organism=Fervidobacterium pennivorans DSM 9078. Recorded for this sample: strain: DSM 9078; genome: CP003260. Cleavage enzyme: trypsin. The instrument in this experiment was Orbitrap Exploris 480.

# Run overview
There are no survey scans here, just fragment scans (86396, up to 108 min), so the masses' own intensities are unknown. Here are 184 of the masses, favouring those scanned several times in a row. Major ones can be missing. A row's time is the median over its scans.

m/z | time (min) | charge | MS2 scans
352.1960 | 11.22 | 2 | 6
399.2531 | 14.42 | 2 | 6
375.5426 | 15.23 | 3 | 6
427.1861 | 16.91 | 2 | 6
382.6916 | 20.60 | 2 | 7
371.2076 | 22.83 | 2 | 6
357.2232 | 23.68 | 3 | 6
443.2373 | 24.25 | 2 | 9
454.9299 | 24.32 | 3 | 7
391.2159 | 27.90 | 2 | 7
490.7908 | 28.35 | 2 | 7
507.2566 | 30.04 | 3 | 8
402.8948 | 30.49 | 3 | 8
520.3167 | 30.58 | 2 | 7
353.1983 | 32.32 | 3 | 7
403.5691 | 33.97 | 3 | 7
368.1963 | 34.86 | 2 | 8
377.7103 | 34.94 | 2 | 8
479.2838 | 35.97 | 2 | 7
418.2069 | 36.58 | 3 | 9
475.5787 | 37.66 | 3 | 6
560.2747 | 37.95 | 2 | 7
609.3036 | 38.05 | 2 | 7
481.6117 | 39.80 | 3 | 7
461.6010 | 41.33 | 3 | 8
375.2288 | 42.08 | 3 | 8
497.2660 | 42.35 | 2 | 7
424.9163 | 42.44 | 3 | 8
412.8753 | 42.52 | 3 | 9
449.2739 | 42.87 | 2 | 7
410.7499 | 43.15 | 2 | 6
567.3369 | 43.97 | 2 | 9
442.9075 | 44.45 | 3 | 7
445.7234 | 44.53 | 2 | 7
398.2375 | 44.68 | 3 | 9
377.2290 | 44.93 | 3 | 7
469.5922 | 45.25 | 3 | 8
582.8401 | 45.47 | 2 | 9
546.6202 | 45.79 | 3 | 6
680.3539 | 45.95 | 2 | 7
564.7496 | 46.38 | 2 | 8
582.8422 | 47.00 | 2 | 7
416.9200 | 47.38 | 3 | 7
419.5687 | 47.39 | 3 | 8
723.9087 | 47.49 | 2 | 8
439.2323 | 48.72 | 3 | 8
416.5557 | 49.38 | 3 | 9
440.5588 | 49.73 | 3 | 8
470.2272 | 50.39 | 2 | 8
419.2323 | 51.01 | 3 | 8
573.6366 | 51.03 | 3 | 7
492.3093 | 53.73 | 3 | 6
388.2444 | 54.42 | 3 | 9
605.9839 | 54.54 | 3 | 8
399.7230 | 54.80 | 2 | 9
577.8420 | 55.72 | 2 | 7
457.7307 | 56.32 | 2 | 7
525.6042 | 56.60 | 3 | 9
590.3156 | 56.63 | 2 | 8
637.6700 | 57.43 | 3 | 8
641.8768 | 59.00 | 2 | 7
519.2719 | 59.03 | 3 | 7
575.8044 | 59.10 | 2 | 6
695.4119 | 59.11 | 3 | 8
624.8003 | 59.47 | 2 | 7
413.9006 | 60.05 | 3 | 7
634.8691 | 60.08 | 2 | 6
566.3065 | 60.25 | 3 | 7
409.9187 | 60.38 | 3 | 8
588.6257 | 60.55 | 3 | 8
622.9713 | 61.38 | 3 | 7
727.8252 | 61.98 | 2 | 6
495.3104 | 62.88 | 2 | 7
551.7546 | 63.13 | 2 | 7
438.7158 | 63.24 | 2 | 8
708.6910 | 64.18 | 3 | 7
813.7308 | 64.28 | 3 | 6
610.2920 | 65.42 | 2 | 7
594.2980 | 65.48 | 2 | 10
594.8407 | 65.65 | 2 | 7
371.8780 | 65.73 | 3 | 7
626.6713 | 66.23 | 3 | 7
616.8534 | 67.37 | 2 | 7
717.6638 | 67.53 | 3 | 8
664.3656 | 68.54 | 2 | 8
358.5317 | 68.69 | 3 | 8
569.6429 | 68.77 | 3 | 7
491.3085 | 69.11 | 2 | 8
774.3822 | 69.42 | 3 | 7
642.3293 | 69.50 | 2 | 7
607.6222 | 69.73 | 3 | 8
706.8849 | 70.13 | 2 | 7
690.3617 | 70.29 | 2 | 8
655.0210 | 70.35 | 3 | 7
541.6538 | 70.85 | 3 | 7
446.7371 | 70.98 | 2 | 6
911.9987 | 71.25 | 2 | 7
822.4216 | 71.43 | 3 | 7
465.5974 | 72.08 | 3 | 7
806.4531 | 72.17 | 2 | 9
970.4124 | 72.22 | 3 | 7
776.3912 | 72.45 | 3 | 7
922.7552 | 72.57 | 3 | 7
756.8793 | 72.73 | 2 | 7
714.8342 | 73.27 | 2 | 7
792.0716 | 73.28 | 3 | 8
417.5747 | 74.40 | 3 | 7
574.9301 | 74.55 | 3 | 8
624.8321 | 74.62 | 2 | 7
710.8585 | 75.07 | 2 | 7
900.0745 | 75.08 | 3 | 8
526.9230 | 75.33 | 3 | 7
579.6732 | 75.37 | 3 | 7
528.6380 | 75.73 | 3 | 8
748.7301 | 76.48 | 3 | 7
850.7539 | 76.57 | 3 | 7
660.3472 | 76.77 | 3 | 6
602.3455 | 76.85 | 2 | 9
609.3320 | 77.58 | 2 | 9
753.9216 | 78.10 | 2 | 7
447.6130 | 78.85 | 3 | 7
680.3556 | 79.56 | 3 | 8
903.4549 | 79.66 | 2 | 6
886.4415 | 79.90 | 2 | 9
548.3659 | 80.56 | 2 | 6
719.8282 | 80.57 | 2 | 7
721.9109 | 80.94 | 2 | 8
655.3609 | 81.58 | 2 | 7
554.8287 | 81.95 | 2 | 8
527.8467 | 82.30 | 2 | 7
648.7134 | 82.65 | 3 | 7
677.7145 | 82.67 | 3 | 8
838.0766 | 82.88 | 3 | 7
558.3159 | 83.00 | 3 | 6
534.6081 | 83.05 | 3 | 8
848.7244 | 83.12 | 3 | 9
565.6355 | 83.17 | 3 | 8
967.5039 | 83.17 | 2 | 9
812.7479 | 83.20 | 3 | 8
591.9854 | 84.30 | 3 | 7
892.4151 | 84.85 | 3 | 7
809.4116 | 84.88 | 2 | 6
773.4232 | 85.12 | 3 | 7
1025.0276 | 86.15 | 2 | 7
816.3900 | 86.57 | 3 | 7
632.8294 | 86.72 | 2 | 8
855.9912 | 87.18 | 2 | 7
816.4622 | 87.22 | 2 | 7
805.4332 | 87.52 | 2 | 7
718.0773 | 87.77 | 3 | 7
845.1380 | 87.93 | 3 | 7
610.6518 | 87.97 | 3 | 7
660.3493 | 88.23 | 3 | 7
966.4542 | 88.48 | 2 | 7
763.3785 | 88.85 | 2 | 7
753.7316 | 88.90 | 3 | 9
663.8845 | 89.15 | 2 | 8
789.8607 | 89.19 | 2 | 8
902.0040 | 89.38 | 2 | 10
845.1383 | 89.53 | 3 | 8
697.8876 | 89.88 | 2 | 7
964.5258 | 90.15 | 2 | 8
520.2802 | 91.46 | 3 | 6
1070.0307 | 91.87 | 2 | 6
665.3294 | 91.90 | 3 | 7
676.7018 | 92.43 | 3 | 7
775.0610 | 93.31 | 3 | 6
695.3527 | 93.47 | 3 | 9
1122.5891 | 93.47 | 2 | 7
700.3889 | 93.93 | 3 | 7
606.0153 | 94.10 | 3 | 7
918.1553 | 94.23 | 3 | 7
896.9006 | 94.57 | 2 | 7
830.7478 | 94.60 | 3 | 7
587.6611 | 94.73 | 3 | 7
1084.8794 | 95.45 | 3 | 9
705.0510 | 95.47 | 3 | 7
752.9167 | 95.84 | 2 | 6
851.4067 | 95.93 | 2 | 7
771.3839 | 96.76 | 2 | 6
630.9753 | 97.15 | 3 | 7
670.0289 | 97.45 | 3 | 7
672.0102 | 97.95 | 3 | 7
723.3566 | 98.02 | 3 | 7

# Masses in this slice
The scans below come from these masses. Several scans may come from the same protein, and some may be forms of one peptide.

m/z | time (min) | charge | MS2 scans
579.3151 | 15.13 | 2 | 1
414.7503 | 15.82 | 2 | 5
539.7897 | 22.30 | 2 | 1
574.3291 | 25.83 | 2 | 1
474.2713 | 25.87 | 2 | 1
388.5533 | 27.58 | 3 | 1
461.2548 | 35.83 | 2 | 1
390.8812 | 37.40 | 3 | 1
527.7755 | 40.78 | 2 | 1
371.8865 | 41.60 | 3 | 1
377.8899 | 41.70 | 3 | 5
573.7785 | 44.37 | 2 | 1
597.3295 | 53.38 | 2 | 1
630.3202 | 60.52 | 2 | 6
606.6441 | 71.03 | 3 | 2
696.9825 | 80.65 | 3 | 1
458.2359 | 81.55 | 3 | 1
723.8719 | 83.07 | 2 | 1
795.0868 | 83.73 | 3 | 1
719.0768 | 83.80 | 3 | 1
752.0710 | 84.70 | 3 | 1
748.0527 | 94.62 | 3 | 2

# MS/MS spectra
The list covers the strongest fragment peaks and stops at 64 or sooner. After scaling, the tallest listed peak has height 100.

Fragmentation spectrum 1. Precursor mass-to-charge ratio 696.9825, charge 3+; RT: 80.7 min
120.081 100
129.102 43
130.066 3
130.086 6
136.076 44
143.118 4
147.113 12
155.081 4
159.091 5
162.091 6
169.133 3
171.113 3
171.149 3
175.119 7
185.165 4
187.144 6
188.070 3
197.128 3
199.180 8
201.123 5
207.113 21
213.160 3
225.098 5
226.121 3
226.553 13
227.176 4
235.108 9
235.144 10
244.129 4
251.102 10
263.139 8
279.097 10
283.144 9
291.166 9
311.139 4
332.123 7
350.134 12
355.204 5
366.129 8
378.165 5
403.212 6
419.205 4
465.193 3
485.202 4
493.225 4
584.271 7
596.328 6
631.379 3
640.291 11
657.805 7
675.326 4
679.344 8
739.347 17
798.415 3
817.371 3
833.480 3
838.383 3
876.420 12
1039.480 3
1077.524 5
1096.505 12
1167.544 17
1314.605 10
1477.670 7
First choice: FSDYVYFAGYHVFSDGSK (99%)
Peak assignments: 147.113 y1+, 291.166 y3+, 493.225 y5+, 640.291 y6+, 876.420 y8+, 1039.480 y9+, 1096.505 y10+, 1167.544 y11+, 584.271 y11++, 1314.605 y12+, 657.805 y12++, 1477.670 y13+, 739.347 y13++, 235.108 b2+, 350.134 b3+, 129.102 y1-H2O+, 130.086 y1-NH3+, 332.123 b3-H2O+, 207.113 a2+, 235.144 internal YV-CO, 251.102 internal DY-CO, 263.139 internal YV, 279.097 internal DY, 283.144 internal YF-CO, 311.139 internal YF, 366.129 internal SDY, 378.165 internal DYV, 120.081 imm(F), 136.076 imm(Y)

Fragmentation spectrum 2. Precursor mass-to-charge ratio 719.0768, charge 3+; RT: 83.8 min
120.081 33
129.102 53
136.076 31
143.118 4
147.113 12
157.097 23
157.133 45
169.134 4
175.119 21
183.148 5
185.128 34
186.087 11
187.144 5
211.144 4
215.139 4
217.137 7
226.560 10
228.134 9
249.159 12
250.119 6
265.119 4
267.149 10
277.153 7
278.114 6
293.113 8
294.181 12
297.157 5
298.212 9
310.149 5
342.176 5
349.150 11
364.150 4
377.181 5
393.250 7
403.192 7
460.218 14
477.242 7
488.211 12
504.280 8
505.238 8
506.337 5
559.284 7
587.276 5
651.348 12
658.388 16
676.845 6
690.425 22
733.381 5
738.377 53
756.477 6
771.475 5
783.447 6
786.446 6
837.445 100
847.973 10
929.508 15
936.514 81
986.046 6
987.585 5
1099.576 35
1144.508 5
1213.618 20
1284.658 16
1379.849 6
First choice: AIIYEADPADKVIHIIVFK (99%)
Peak assignments: 147.113 y1+, 294.181 y2+, 393.250 y3+, 506.337 y4+, 756.477 y6+, 1379.849 y12+, 690.425 y12++, 783.447 y14++, 847.973 y15++, 929.508 y16++, 986.046 y17++, 185.128 b2+, 298.212 b3+, 129.102 y1-H2O+, 277.153 y2-NH3+, 157.133 a2+, 364.150 internal YEA, 120.081 imm(F), 136.076 imm(Y)

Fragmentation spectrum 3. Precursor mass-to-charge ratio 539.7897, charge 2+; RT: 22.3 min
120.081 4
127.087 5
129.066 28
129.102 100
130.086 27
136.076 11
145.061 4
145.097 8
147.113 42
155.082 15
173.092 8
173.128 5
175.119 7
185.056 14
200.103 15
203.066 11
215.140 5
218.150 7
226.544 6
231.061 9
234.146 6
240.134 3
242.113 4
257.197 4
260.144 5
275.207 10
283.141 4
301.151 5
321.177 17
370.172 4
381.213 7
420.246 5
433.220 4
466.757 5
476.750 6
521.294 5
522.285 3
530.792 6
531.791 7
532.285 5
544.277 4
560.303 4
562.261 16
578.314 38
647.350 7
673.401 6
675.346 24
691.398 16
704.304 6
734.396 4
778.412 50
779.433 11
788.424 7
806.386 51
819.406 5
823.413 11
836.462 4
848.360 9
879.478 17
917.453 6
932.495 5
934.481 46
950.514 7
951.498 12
First choice: GAATSIGTVSSK (99%)
Peak assignments: 147.113 y1+, 234.146 y2+, 321.177 y3+, 420.246 y4+, 521.294 y5+, 578.314 y6+, 691.398 y7+, 879.478 y9+, 950.514 y10+, 129.066 b2+, 200.103 b3+, 301.151 b4+, 129.102 y1-H2O+, 130.086 y1-NH3+, 560.303 y6-H2O+, 466.757 y10-H2O++, 283.141 b4-H2O+, 370.172 b5-H2O+

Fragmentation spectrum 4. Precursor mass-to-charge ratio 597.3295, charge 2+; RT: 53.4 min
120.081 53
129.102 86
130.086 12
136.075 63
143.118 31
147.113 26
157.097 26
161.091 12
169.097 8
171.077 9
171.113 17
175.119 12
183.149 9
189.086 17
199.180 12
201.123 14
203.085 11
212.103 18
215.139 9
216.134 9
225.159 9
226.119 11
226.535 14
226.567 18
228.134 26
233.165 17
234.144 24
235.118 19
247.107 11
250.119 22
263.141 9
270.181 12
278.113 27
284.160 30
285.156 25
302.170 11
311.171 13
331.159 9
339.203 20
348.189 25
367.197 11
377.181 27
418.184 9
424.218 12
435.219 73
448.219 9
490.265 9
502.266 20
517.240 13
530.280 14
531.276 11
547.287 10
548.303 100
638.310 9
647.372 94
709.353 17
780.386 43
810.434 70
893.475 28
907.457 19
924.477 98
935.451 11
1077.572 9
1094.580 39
First choice: VGINYVLSNSK (99%)
Peak assignments: 147.113 y1+, 234.144 y2+, 348.189 y3+, 435.219 y4+, 548.303 y5+, 647.372 y6+, 810.434 y7+, 924.477 y8+, 1094.580 y10+, 157.097 b2+, 270.181 b3+, 547.287 b5+, 130.086 y1-NH3+, 216.134 y2-H2O+, 331.159 y3-NH3+, 531.276 y5-NH3+, 907.457 y8-NH3+, 367.197 b4-NH3+, 129.102 a2+, 143.118 internal GI-CO, 171.113 internal GI, 201.123 internal LS, 228.134 internal IN, 250.119 internal NY-CO, 263.141 internal YV, 278.113 internal NY, 285.156 internal GIN, 377.181 internal NYV, 448.219 internal GINY, 490.265 internal INYV, 136.075 imm(Y)
Likely interfering peptide: TSLLAADVNYK (2+), giving 189.086 b2+, 302.170 b3+, 424.218 y3+, 638.310 y5+, 709.353 y6+, 780.386 y7+, 893.475 y8+

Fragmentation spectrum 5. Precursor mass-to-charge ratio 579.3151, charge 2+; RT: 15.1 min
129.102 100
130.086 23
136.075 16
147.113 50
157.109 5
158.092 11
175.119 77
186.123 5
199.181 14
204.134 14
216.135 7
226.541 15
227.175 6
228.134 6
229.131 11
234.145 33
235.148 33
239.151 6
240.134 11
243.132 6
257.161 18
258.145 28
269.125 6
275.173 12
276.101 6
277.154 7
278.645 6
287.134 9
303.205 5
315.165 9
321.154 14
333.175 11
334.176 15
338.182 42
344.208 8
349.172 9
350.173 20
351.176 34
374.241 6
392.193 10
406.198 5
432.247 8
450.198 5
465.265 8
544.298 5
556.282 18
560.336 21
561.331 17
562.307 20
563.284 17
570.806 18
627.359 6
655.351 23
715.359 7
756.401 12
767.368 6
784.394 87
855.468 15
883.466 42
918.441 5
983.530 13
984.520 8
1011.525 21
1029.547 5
First choice: REQAAVEVQK (98%)
Peak assignments: 147.113 y1+, 275.173 y2+, 374.241 y3+, 556.282 b5+, 278.645 b5++, 655.351 b6+, 784.394 b7+, 883.466 b8+, 1011.525 b9+, 129.102 y1-H2O+, 130.086 y1-NH3+, 257.161 y2-H2O+, 258.145 y2-NH3+, 855.468 y8-NH3+, 983.530 y9-H2O+, 269.125 b2-NH3+, 767.368 b7-NH3+, 627.359 a6+, 756.401 a7+, 570.806 prec-NH3++

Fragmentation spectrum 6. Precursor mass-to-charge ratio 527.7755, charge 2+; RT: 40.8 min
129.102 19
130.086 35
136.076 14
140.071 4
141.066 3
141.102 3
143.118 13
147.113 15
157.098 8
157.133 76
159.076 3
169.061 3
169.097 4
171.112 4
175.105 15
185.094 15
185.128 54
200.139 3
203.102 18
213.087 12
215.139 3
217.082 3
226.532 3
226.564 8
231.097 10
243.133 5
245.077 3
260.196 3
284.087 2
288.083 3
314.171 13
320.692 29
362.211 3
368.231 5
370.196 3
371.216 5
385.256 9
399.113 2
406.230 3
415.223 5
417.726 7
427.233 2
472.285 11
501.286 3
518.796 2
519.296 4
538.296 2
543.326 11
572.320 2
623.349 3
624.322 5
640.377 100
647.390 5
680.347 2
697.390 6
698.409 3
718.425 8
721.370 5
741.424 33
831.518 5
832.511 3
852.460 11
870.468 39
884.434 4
First choice: GIYSLDGTTK (40%)
Peak assignments: 147.113 y1+, 406.230 y4+, 721.370 y7+, 884.434 y8+, 171.112 b2+, 129.102 y1-H2O+, 130.086 y1-NH3+, 143.118 a2+, 136.076 imm(Y)

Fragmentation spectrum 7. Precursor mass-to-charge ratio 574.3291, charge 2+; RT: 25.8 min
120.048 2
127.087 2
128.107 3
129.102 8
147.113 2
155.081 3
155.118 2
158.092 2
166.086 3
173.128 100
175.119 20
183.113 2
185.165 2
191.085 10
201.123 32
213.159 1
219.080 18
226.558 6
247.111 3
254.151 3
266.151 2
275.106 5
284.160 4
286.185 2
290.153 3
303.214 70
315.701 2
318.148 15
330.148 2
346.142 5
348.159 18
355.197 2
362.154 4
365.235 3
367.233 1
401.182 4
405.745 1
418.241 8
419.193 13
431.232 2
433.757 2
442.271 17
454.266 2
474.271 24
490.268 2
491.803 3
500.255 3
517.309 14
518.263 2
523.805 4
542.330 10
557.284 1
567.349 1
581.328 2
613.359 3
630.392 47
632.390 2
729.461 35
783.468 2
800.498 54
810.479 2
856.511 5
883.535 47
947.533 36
First choice: TVM(ox)AVLVDKR (99%)
Peak assignments: 175.119 y1+, 303.214 y2+, 418.241 y3+, 517.309 y4+, 630.392 y5+, 315.701 y5++, 729.461 y6+, 365.235 y6++, 800.498 y7+, 947.533 y8+, 474.271 y8++, 523.805 y9++, 201.123 b2+, 348.159 b3+, 419.193 b4+, 518.263 b5+, 158.092 y1-NH3+, 286.185 y2-NH3+, 783.468 y7-NH3+, 883.535 y8-CH4SO+, 442.271 y8-CH4SO++, 491.803 y9-CH4SO++, 183.113 b2-H2O+, 284.160 b3-CH4SO+, 330.148 b3-H2O+, 355.197 b4-CH4SO+, 401.182 b4-H2O+, 454.266 b5-CH4SO+, 500.255 b5-H2O+, 567.349 b6-CH4SO+, 173.128 a2+, 490.268 a5+, 542.330 prec-CH4SO++, 185.165 internal VL-CO, 191.085 internal M(ox)A-CO, 213.159 internal VL, 219.080 internal M(ox)A, 247.111 internal VM(ox), 318.148 internal VM(ox)A, 431.232 internal M(ox)AVL

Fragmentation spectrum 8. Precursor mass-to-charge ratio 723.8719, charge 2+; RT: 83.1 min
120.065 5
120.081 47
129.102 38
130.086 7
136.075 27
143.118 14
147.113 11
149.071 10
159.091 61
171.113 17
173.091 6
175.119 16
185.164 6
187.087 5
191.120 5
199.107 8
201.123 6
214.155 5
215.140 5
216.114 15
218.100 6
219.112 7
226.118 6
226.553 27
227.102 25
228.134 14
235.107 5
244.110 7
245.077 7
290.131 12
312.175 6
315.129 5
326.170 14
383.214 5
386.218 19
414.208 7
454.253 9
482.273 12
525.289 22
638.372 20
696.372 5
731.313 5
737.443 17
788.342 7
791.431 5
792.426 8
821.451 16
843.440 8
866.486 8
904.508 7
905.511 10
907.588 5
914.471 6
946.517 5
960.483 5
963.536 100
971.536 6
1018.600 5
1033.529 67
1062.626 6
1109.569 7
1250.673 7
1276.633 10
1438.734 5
First choice: VAGWPDDRIVFAT (99%)
Peak assignments: 120.065 y1+, 821.451 y7+, 1033.529 y9+, 1276.633 y11+, 171.113 b2+, 228.134 b3+, 414.208 b4+, 1109.569 b10+, 173.091 y2-H2O+, 143.118 a2+, 386.218 a4+, 120.081 imm(F), 159.091 imm(W)

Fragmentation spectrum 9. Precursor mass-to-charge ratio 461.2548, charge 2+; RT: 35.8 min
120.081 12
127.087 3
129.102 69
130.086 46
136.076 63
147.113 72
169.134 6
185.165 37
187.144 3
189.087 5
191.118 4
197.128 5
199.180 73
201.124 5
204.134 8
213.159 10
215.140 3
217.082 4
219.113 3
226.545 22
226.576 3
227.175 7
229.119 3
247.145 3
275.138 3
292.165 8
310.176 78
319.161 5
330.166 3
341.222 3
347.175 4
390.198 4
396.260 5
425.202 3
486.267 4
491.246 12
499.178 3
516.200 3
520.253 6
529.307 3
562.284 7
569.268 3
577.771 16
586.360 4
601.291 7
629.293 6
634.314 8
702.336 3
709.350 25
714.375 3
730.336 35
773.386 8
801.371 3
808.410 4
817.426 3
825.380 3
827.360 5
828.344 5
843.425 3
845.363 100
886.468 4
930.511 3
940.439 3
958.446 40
First choice: IVFATADGK (99%)
Peak assignments: 147.113 y1+, 204.134 y2+, 319.161 y3+, 390.198 y4+, 491.246 y5+, 562.284 y6+, 709.350 y7+, 213.159 b2+, 129.102 y1-H2O+, 130.086 y1-NH3+, 185.165 a2+, 120.081 imm(F)

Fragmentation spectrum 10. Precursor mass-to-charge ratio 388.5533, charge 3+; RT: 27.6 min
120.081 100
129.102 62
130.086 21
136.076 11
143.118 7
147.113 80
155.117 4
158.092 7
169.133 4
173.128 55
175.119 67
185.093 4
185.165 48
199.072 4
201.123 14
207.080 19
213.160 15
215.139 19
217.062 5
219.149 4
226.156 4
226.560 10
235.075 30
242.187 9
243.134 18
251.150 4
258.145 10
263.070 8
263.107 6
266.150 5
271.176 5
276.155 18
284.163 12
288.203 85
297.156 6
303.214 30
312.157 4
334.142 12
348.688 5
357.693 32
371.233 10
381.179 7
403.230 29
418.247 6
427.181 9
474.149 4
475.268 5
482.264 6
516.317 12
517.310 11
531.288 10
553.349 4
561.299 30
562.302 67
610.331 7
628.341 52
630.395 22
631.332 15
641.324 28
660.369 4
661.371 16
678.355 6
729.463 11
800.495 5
Against scan 7, the neutral mass is about 15.99 Da heavier. Shared peaks include scan 7's b2+, y1+, y2+, y4+, y5+, y6+ and y7+. Moved by the same mass, divided by the ion's charge: that scan's y8++ to 482.264.
First choice: TVM(diox)AVLVDKR (90%)
Peak assignments: 175.119 y1+, 303.214 y2+, 517.310 y4+, 630.395 y5+, 729.463 y6+, 800.495 y7+, 482.264 y8++, 201.123 b2+, 158.092 y1-NH3+, 173.128 a2+

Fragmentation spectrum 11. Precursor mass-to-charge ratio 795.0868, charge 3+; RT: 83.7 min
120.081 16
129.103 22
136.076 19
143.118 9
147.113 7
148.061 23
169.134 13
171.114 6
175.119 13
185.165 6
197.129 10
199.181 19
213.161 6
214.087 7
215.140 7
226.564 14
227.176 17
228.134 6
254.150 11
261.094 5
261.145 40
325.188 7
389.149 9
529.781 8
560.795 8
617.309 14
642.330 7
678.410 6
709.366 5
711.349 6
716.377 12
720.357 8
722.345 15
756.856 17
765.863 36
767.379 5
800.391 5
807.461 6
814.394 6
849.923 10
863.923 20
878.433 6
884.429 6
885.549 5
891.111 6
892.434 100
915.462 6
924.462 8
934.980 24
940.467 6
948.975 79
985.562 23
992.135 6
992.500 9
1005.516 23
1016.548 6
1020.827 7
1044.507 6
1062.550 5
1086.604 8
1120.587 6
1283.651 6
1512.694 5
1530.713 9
First choice: TRLGLHEGAGQYC(cam)SPVGLIILE (99%)
Peak assignments: 148.061 y1+, 261.145 y2+, 709.366 y20+++, 678.410 b6+, 1120.587 b11+, 560.795 b11++, 1283.651 b12+, 642.330 b12++, 722.345 b13++, 1530.713 b14+, 765.863 b14++, 814.394 b15++, 863.923 b16++, 892.434 b17++, 948.975 b18++, 1005.516 b19++, 1512.694 b14-H2O+, 756.856 b14-H2O++, 940.467 b18-NH3++, 143.118 internal LG-CO, 169.134 internal PV-CO, 171.114 internal LG, 197.129 internal PV, 199.181 internal LI-CO, 227.176 internal LI, 254.150 internal PVG, 136.076 imm(Y)

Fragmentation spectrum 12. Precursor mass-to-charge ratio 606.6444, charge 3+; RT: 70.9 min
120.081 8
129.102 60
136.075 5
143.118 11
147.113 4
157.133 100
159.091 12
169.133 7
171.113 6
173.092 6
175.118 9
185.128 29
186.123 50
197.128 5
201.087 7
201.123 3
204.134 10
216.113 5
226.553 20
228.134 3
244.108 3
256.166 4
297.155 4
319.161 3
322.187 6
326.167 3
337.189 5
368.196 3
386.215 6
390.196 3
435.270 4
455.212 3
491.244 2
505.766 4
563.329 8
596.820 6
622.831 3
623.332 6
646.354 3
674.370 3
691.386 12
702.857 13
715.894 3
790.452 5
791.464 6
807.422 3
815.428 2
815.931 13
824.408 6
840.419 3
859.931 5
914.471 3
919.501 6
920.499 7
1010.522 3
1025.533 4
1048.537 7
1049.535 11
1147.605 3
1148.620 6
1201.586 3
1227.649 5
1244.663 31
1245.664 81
Against scan 8, this peptide measures about 371.18 Da heavier. The peaks in common include scan 8's b2+ and b3+. Shifted by that mass: that scan's y1+ to 491.244 (y5+ here).
First choice: VAGWPDDRIVFATADGK (90%)
Peak assignments: 147.113 y1+, 204.134 y2+, 319.161 y3+, 390.196 y4+, 491.244 y5+, 596.820 y11++, 702.857 y13++, 824.408 y15++, 859.931 y16++, 171.113 b2+, 228.134 b3+, 129.102 y1-H2O+, 186.123 y2-H2O+, 143.118 a2+, 120.081 imm(F), 159.091 imm(W)
Likely interfering peptide: AIAEGKPVEEVQQLFR (3+), giving 175.118 y1+, 185.128 b2+, 256.166 b3+, 322.187 y2+, 435.270 y3+, 563.329 y4+, 691.386 y5+, 790.452 y6+, 919.501 y7+, 1048.537 y8+, 1147.605 y9+, 1244.663 y10+

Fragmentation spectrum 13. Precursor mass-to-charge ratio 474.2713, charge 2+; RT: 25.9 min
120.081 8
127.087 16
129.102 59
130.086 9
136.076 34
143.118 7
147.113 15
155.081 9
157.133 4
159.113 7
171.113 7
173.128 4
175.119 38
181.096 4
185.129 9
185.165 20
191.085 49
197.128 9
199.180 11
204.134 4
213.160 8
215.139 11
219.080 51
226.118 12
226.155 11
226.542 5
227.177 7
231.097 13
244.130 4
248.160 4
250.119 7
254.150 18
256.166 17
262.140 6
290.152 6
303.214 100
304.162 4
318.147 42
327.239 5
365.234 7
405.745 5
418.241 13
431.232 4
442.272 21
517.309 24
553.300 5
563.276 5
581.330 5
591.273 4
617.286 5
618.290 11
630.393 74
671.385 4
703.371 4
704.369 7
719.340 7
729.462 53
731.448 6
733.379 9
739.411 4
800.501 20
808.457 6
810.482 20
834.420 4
Against scan 7, this peptide measures about 200.12 Da lighter. Recurring here: that scan's y1+, y2+, y3+, y4+, y5+, y6+, y6++ and y7+. Moved by the same mass: scan 7's b4+ to 219.080 (b2+ here), b5+ to 318.147 (b3+ here).
First choice: M(ox)AVLVDKR (99%)
Peak assignments: 175.119 y1+, 303.214 y2+, 418.241 y3+, 517.309 y4+, 630.393 y5+, 729.462 y6+, 365.234 y6++, 800.501 y7+, 219.080 b2+, 318.147 b3+, 431.232 b4+, 155.081 b2-CH4SO+, 254.150 b3-CH4SO+, 581.330 b6-CH4SO+, 191.085 a2+, 290.152 a3+, 442.272 prec-CH4SO++, 143.118 internal AV-CO, 171.113 internal AV, 185.165 internal VL-CO, 213.160 internal VL, 244.130 internal DK

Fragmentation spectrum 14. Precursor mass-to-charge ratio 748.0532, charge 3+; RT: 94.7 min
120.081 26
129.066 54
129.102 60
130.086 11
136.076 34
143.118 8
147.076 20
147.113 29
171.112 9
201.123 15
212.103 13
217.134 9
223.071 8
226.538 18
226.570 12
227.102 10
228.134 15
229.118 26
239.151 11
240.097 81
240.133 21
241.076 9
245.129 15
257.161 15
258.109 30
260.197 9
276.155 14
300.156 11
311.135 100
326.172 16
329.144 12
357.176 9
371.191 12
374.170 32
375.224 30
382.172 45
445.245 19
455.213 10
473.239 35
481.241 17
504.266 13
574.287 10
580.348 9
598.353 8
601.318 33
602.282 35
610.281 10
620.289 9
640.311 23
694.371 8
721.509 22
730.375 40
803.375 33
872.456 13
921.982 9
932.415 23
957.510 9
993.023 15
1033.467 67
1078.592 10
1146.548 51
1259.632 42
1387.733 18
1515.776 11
First choice: EQAAVEVQKLLTEYGC(cam)YIK (99%)
Peak assignments: 147.113 y1+, 260.197 y2+, 640.311 y5+, 803.375 y6+, 932.415 y7+, 1033.467 y8+, 1146.548 y9+, 1259.632 y10+, 1387.733 y11+, 694.371 y11++, 1515.776 y12+, 872.456 y14++, 921.982 y15++, 957.510 y16++, 993.023 y17++, 258.109 b2+, 329.144 b3+, 129.102 y1-H2O+, 130.086 y1-NH3+, 240.097 b2-H2O+, 311.135 b3-H2O+, 382.172 b4-H2O+, 481.241 b5-H2O+, 610.281 b6-H2O+, 1078.592 b10-H2O+, 143.118 internal AV-CO, 171.112 internal AV, 201.123 internal VE-CO, 228.134 internal VQ, 229.118 internal VE, 257.161 internal QK, 300.156 internal AVE, 357.176 internal EVQ, 371.191 internal AAVE, 136.076 imm(Y)

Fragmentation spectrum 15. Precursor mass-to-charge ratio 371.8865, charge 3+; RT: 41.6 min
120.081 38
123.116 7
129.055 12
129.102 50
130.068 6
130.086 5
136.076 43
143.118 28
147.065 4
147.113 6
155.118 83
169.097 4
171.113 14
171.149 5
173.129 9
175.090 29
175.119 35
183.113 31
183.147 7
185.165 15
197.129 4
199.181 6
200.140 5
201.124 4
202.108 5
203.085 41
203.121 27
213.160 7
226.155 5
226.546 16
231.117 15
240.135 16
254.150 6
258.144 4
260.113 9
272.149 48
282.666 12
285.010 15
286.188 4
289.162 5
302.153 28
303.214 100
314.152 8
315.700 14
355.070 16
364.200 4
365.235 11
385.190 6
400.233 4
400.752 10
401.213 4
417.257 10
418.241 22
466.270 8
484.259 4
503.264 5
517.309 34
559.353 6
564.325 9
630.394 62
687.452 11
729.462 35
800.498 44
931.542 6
Compared with scan 7, the neutral mass is about 34.01 Da lighter. The peaks in common include scan 7's y2+, y3+, y4+, y5+, y5++, y6+, y6++ and y7+. Moved by the same mass: scan 7's b3+ to 314.152, b4+ to 385.190, b5+ to 484.259.
First choice: T(-h2o)VMAVLVDKR (90%)
Peak assignments: 175.119 y1+, 303.214 y2+, 418.241 y3+, 517.309 y4+, 630.394 y5+, 315.700 y5++, 729.462 y6+, 365.235 y6++, 800.498 y7+, 400.752 y7++, 931.542 y8+, 466.270 y8++, 183.113 b2+, 314.152 b3+, 385.190 b4+, 484.259 b5+, 286.188 y2-NH3+, 400.233 y3-H2O+, 401.213 y3-NH3+, 155.118 a2+, 143.118 internal AV-CO, 171.113 internal AV, 175.090 internal MA-CO, 185.165 internal VL-CO, 203.085 internal MA, 203.121 internal VM-CO, 213.160 internal VL, 231.117 internal VM, 302.153 internal VMA

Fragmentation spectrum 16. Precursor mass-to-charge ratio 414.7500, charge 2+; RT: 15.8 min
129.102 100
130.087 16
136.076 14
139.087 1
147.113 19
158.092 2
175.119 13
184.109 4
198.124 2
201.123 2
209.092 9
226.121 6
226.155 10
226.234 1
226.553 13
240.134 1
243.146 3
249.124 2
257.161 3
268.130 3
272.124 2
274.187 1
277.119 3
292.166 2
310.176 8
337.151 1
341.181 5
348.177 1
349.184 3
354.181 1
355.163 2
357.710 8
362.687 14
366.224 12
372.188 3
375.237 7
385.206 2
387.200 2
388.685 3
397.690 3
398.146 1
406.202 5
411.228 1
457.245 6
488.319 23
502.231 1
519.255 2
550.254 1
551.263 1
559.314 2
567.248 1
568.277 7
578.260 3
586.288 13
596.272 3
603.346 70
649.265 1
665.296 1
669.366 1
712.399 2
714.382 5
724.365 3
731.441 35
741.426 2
First choice: PKDITVR (99%)
Peak assignments: 175.119 y1+, 274.187 y2+, 375.237 y3+, 488.319 y4+, 603.346 y5+, 731.441 y6+, 366.224 y6++, 226.155 b2+, 341.181 b3+, 158.092 y1-NH3+, 257.161 y2-NH3+, 357.710 y6-NH3++

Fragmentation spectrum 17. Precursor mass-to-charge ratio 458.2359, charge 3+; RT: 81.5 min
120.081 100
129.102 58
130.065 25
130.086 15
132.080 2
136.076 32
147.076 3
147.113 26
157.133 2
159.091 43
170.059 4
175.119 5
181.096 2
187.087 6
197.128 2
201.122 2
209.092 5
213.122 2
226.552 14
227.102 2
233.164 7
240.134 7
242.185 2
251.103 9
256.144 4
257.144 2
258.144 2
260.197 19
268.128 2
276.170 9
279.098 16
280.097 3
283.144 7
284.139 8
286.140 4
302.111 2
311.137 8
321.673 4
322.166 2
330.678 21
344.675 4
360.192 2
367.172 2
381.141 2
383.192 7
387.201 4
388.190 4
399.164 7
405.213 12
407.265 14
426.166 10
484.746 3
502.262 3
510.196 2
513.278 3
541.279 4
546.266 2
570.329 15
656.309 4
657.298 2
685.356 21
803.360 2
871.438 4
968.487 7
First choice: FKEPWDYFIK (99%)
Peak assignments: 147.113 y1+, 260.197 y2+, 407.265 y3+, 570.329 y4+, 685.356 y5+, 871.438 y6+, 968.487 y7+, 484.746 y7++, 276.170 b2+, 405.213 b3+, 502.262 b4+, 344.675 b5++, 129.102 y1-H2O+, 130.086 y1-NH3+, 242.185 y2-H2O+, 387.201 b3-H2O+, 388.190 b3-NH3+, 209.092 internal EP-H2O, 227.102 internal EP, 240.134 internal KE-H2O, 251.103 internal DY-CO, 256.144 internal PW-CO, 258.144 internal KE, 279.098 internal DY, 283.144 internal YF-CO, 284.139 internal PW, 302.111 internal WD, 311.137 internal YF, 399.164 internal PWD, 426.166 internal DYF, 541.279 internal KEPW, 120.081 imm(F), 136.076 imm(Y), 159.091 imm(W)

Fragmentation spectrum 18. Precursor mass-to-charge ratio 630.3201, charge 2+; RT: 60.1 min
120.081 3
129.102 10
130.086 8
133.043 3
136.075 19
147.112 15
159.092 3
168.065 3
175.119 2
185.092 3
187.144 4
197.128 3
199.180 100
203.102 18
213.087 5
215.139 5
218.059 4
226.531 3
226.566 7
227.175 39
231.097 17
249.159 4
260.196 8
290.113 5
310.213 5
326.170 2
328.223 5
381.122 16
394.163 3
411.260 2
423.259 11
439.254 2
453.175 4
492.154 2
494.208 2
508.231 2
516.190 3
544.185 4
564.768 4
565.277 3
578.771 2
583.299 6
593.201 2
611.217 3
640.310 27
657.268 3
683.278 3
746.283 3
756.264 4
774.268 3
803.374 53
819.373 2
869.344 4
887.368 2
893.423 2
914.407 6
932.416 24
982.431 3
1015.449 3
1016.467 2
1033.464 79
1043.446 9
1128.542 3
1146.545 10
Relative to scan 14, the neutral mass is about 982.51 Da lighter. The peaks in common include that scan's y1+, y2+, y5+, y6+, y7+, y8+ and y9+.
First choice: LLTEYGC(cam)YIK (99%)
Peak assignments: 147.112 y1+, 260.196 y2+, 423.259 y3+, 640.310 y5+, 803.374 y6+, 932.416 y7+, 1033.464 y8+, 1146.545 y9+, 227.175 b2+, 328.223 b3+, 129.102 y1-H2O+, 130.086 y1-NH3+, 565.277 y4-H2O+, 914.407 y7-H2O+, 1015.449 y8-H2O+, 508.231 y8-H2O++, 1128.542 y9-H2O+, 564.768 y9-H2O++, 310.213 b3-H2O+, 439.254 b4-H2O+, 819.373 b7-H2O+, 982.431 b8-H2O+, 199.180 a2+, 187.144 internal LT-CO, 197.128 internal LT-H2O, 203.102 internal TE-CO, 213.087 internal TE-H2O, 215.139 internal LT, 218.059 internal GC(cam), 231.097 internal TE, 381.122 internal YGC(cam), 494.208 internal GC(cam)YI, 544.185 internal YGC(cam)Y, 133.043 imm(C(cam)), 136.075 imm(Y)

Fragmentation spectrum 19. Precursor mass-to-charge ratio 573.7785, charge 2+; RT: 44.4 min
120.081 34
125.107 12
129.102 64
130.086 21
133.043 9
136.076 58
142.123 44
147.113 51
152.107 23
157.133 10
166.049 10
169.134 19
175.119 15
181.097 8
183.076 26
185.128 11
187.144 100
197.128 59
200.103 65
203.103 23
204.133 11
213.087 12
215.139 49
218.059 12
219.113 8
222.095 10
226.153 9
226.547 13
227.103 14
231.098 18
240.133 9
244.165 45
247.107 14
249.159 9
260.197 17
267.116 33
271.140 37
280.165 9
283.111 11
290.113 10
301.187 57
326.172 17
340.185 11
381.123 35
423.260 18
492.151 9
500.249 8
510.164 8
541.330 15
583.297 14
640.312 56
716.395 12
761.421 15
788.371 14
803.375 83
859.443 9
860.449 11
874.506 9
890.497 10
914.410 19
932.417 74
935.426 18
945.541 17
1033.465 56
Relative to scan 18, the neutral mass is about 113.08 Da lighter. The peaks in common include that scan's y1+, y2+, y3+, y5+, y6+, y7+ and y8+. Shifted by that mass: scan 18's b3+ to 215.139 (b2+ here).
First choice: LTEYGC(cam)YIK (99%)
Peak assignments: 147.113 y1+, 260.197 y2+, 423.260 y3+, 640.312 y5+, 803.375 y6+, 932.417 y7+, 1033.465 y8+, 215.139 b2+, 129.102 y1-H2O+, 130.086 y1-NH3+, 914.410 y7-H2O+, 197.128 b2-H2O+, 326.172 b3-H2O+, 187.144 a2+, 203.103 internal TE-CO, 213.087 internal TE-H2O, 218.059 internal GC(cam), 231.098 internal TE, 381.123 internal YGC(cam), 510.164 internal EYGC(cam), 133.043 imm(C(cam)), 136.076 imm(Y)

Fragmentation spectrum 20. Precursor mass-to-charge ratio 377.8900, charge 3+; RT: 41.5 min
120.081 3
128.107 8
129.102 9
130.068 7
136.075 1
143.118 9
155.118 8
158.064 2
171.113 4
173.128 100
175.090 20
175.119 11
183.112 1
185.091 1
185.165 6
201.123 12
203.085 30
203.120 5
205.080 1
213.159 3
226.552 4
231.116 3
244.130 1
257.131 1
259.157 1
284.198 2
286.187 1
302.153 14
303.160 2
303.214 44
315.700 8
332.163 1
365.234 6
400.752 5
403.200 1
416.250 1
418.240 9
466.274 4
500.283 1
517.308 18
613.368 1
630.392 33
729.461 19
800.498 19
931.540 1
Against scan 7, this peptide measures about 16.00 Da lighter. The peaks in common include scan 7's y2+, y3+, y4+, y5+, y5++, y6+, y6++ and y7+. Shifted by that mass, divided by the ion's charge: that scan's b3+ to 332.163, b4+ to 403.200, y8+ to 931.540, y8++ to 466.274.
First choice: TVMAVLVDKR (99%)
Peak assignments: 175.119 y1+, 303.214 y2+, 418.240 y3+, 517.308 y4+, 259.157 y4++, 630.392 y5+, 315.700 y5++, 729.461 y6+, 365.234 y6++, 800.498 y7+, 400.752 y7++, 931.540 y8+, 466.274 y8++, 201.123 b2+, 332.163 b3+, 403.200 b4+, 286.187 y2-NH3+, 500.283 y4-NH3+, 613.368 y5-NH3+, 183.112 b2-H2O+, 173.128 a2+, 143.118 internal AV-CO, 171.113 internal AV, 175.090 internal MA-CO, 185.165 internal VL-CO, 203.085 internal MA, 203.120 internal VM-CO, 213.159 internal VL, 231.116 internal VM, 244.130 internal DK, 284.198 internal AVL, 302.153 internal VMA

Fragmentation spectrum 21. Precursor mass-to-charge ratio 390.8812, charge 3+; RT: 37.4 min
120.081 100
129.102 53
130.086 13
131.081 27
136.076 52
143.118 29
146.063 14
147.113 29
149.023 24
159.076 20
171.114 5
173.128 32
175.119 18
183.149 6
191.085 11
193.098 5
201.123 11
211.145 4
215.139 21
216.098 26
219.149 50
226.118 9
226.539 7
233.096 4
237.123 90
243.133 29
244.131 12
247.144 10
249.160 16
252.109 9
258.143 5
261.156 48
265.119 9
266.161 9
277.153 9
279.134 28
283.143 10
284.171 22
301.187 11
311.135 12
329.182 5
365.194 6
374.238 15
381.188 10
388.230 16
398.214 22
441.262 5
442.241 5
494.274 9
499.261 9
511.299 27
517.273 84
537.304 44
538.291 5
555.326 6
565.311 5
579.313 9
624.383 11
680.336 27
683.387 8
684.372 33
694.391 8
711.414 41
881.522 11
First choice: unknown

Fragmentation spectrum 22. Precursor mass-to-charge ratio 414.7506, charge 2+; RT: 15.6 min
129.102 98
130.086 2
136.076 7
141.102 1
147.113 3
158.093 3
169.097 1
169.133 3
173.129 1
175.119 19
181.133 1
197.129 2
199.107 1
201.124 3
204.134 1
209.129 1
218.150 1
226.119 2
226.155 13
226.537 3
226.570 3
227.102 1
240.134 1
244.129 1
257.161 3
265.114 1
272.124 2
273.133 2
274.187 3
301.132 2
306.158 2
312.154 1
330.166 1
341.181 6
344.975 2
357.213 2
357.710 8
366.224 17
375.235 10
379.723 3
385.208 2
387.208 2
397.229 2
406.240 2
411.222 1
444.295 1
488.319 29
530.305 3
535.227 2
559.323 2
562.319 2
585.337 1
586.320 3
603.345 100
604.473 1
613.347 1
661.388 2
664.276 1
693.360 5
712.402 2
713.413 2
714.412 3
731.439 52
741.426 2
Same precursor as scan 16 and at about the same time. The peaks in common include scan 16's b3+, y1+, y2+, y3+, y4+, y5+, y6+ and y6++.
First choice: PKDITVR (99%)
Peak assignments: 175.119 y1+, 274.187 y2+, 375.235 y3+, 488.319 y4+, 603.345 y5+, 731.439 y6+, 366.224 y6++, 226.155 b2+, 341.181 b3+, 158.093 y1-NH3+, 257.161 y2-NH3+, 585.337 y5-H2O+, 586.320 y5-NH3+, 714.412 y6-NH3+, 357.710 y6-NH3++, 209.129 b2-NH3+, 406.240 prec-NH3++, 173.129 internal TV-CO, 201.124 internal TV, 244.129 internal KD, 312.154 internal DIT-H2O, 330.166 internal DIT, 357.213 internal KDI

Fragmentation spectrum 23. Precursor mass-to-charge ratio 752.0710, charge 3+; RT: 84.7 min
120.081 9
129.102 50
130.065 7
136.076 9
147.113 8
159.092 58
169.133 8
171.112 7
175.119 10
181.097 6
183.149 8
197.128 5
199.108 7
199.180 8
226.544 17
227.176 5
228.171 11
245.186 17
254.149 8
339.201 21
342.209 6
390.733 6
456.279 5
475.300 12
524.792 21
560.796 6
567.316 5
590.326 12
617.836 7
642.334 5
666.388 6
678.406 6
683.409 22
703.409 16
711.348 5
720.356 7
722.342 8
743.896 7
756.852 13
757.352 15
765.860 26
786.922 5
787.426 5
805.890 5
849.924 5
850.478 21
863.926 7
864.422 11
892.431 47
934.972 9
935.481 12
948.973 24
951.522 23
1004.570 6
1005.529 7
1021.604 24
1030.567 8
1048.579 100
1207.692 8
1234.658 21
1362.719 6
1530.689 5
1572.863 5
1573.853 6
Against scan 11, this peptide measures about 129.05 Da lighter. The peaks in common include scan 11's b11++, b12++, b13++, b14++, b16++, b17++, b18++ and b19++.
First choice: TRLGLHEGAGQYC(cam)SPVGLIIL (90%)
Peak assignments: 245.186 y2+, 678.406 b6+, 560.796 b11++, 642.334 b12++, 722.342 b13++, 765.860 b14++, 863.926 b16++, 892.431 b17++, 948.973 b18++, 1005.529 b19++, 227.176 y2-H2O+, 756.852 b14-H2O++, 757.352 b14-NH3++, 254.149 internal PVG, 136.076 imm(Y), 864.422 b16++ M+1

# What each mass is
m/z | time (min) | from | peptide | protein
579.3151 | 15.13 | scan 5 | REQAAVEVQK | Iron-only hydrogenase system regulator (H9UA84)
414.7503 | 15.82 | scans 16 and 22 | PKDITVR | Iron-only hydrogenase system regulator (H9UA84)
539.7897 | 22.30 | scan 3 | GAATSIGTVSSK | Pyrrolo-quinoline quinone repeat domain-containing protein (H9UBT8)
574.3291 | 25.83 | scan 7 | TVM(ox)AVLVDKR | Iron-only hydrogenase system regulator (H9UA84)
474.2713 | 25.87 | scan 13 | M(ox)AVLVDKR | Iron-only hydrogenase system regulator (H9UA84)
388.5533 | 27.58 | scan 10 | TVM(diox)AVLVDKR | Iron-only hydrogenase system regulator (H9UA84)
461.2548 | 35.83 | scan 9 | IVFATADGK | Glycoside hydrolase family 13 (H9UE35)
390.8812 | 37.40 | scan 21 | no label | -
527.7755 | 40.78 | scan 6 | GIYSLDGTTK (only a guess) | Pyrrolo-quinoline quinone repeat domain-containing protein (H9UBT8), if the peptide is right
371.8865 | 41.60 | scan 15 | T(-h2o)VMAVLVDKR | Iron-only hydrogenase system regulator (H9UA84)
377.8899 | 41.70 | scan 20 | TVMAVLVDKR | Iron-only hydrogenase system regulator (H9UA84)
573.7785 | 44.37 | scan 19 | LTEYGC(cam)YIK | Iron-only hydrogenase system regulator (H9UA84)
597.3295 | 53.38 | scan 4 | VGINYVLSNSK | Pyrrolo-quinoline quinone repeat domain-containing protein (H9UBT8)
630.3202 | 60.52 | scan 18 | LLTEYGC(cam)YIK | Iron-only hydrogenase system regulator (H9UA84)
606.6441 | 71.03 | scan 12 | VAGWPDDRIVFATADGK | Glycoside hydrolase family 13 (H9UE35)
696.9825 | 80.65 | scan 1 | FSDYVYFAGYHVFSDGSK | Pyrrolo-quinoline quinone repeat domain-containing protein (H9UBT8)
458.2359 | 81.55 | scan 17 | FKEPWDYFIK | Glycoside hydrolase family 13 (H9UE35)
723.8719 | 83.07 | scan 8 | VAGWPDDRIVFAT | Glycoside hydrolase family 13 (H9UE35)
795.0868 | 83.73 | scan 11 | TRLGLHEGAGQYC(cam)SPVGLIILE | Iron-only hydrogenase system regulator (H9UA84)
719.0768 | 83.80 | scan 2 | AIIYEADPADKVIHIIVFK | Glycoside hydrolase family 13 (H9UE35)
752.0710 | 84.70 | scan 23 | TRLGLHEGAGQYC(cam)SPVGLIIL | Iron-only hydrogenase system regulator (H9UA84)
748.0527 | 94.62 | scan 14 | EQAAVEVQKLLTEYGC(cam)YIK | Iron-only hydrogenase system regulator (H9UA84)

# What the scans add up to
- Scans 1, 3 and 4: 3 peptides of Pyrrolo-quinoline quinone repeat domain-containing protein (Ferpe_0867, H9UBT8). These scans cover residues 79-89, 96-107 and 179-196 of its 612 residues. Scan 6 may belong here too.
- Scans 2, 8, 9, 12 and 17: 5 peptides of Glycoside hydrolase family 13 (Ferpe_1722, H9UE35). These scans cover residues 529-555 and 560-578 of its 663 residues.
- Scans 5, 7, 10, 11, 13, 14, 15, 16, 18, 19, 20, 22 and 23: 9 peptides of Iron-only hydrogenase system regulator (Ferpe_0286, H9UA84). These scans cover residues 2-59 of its 89 residues.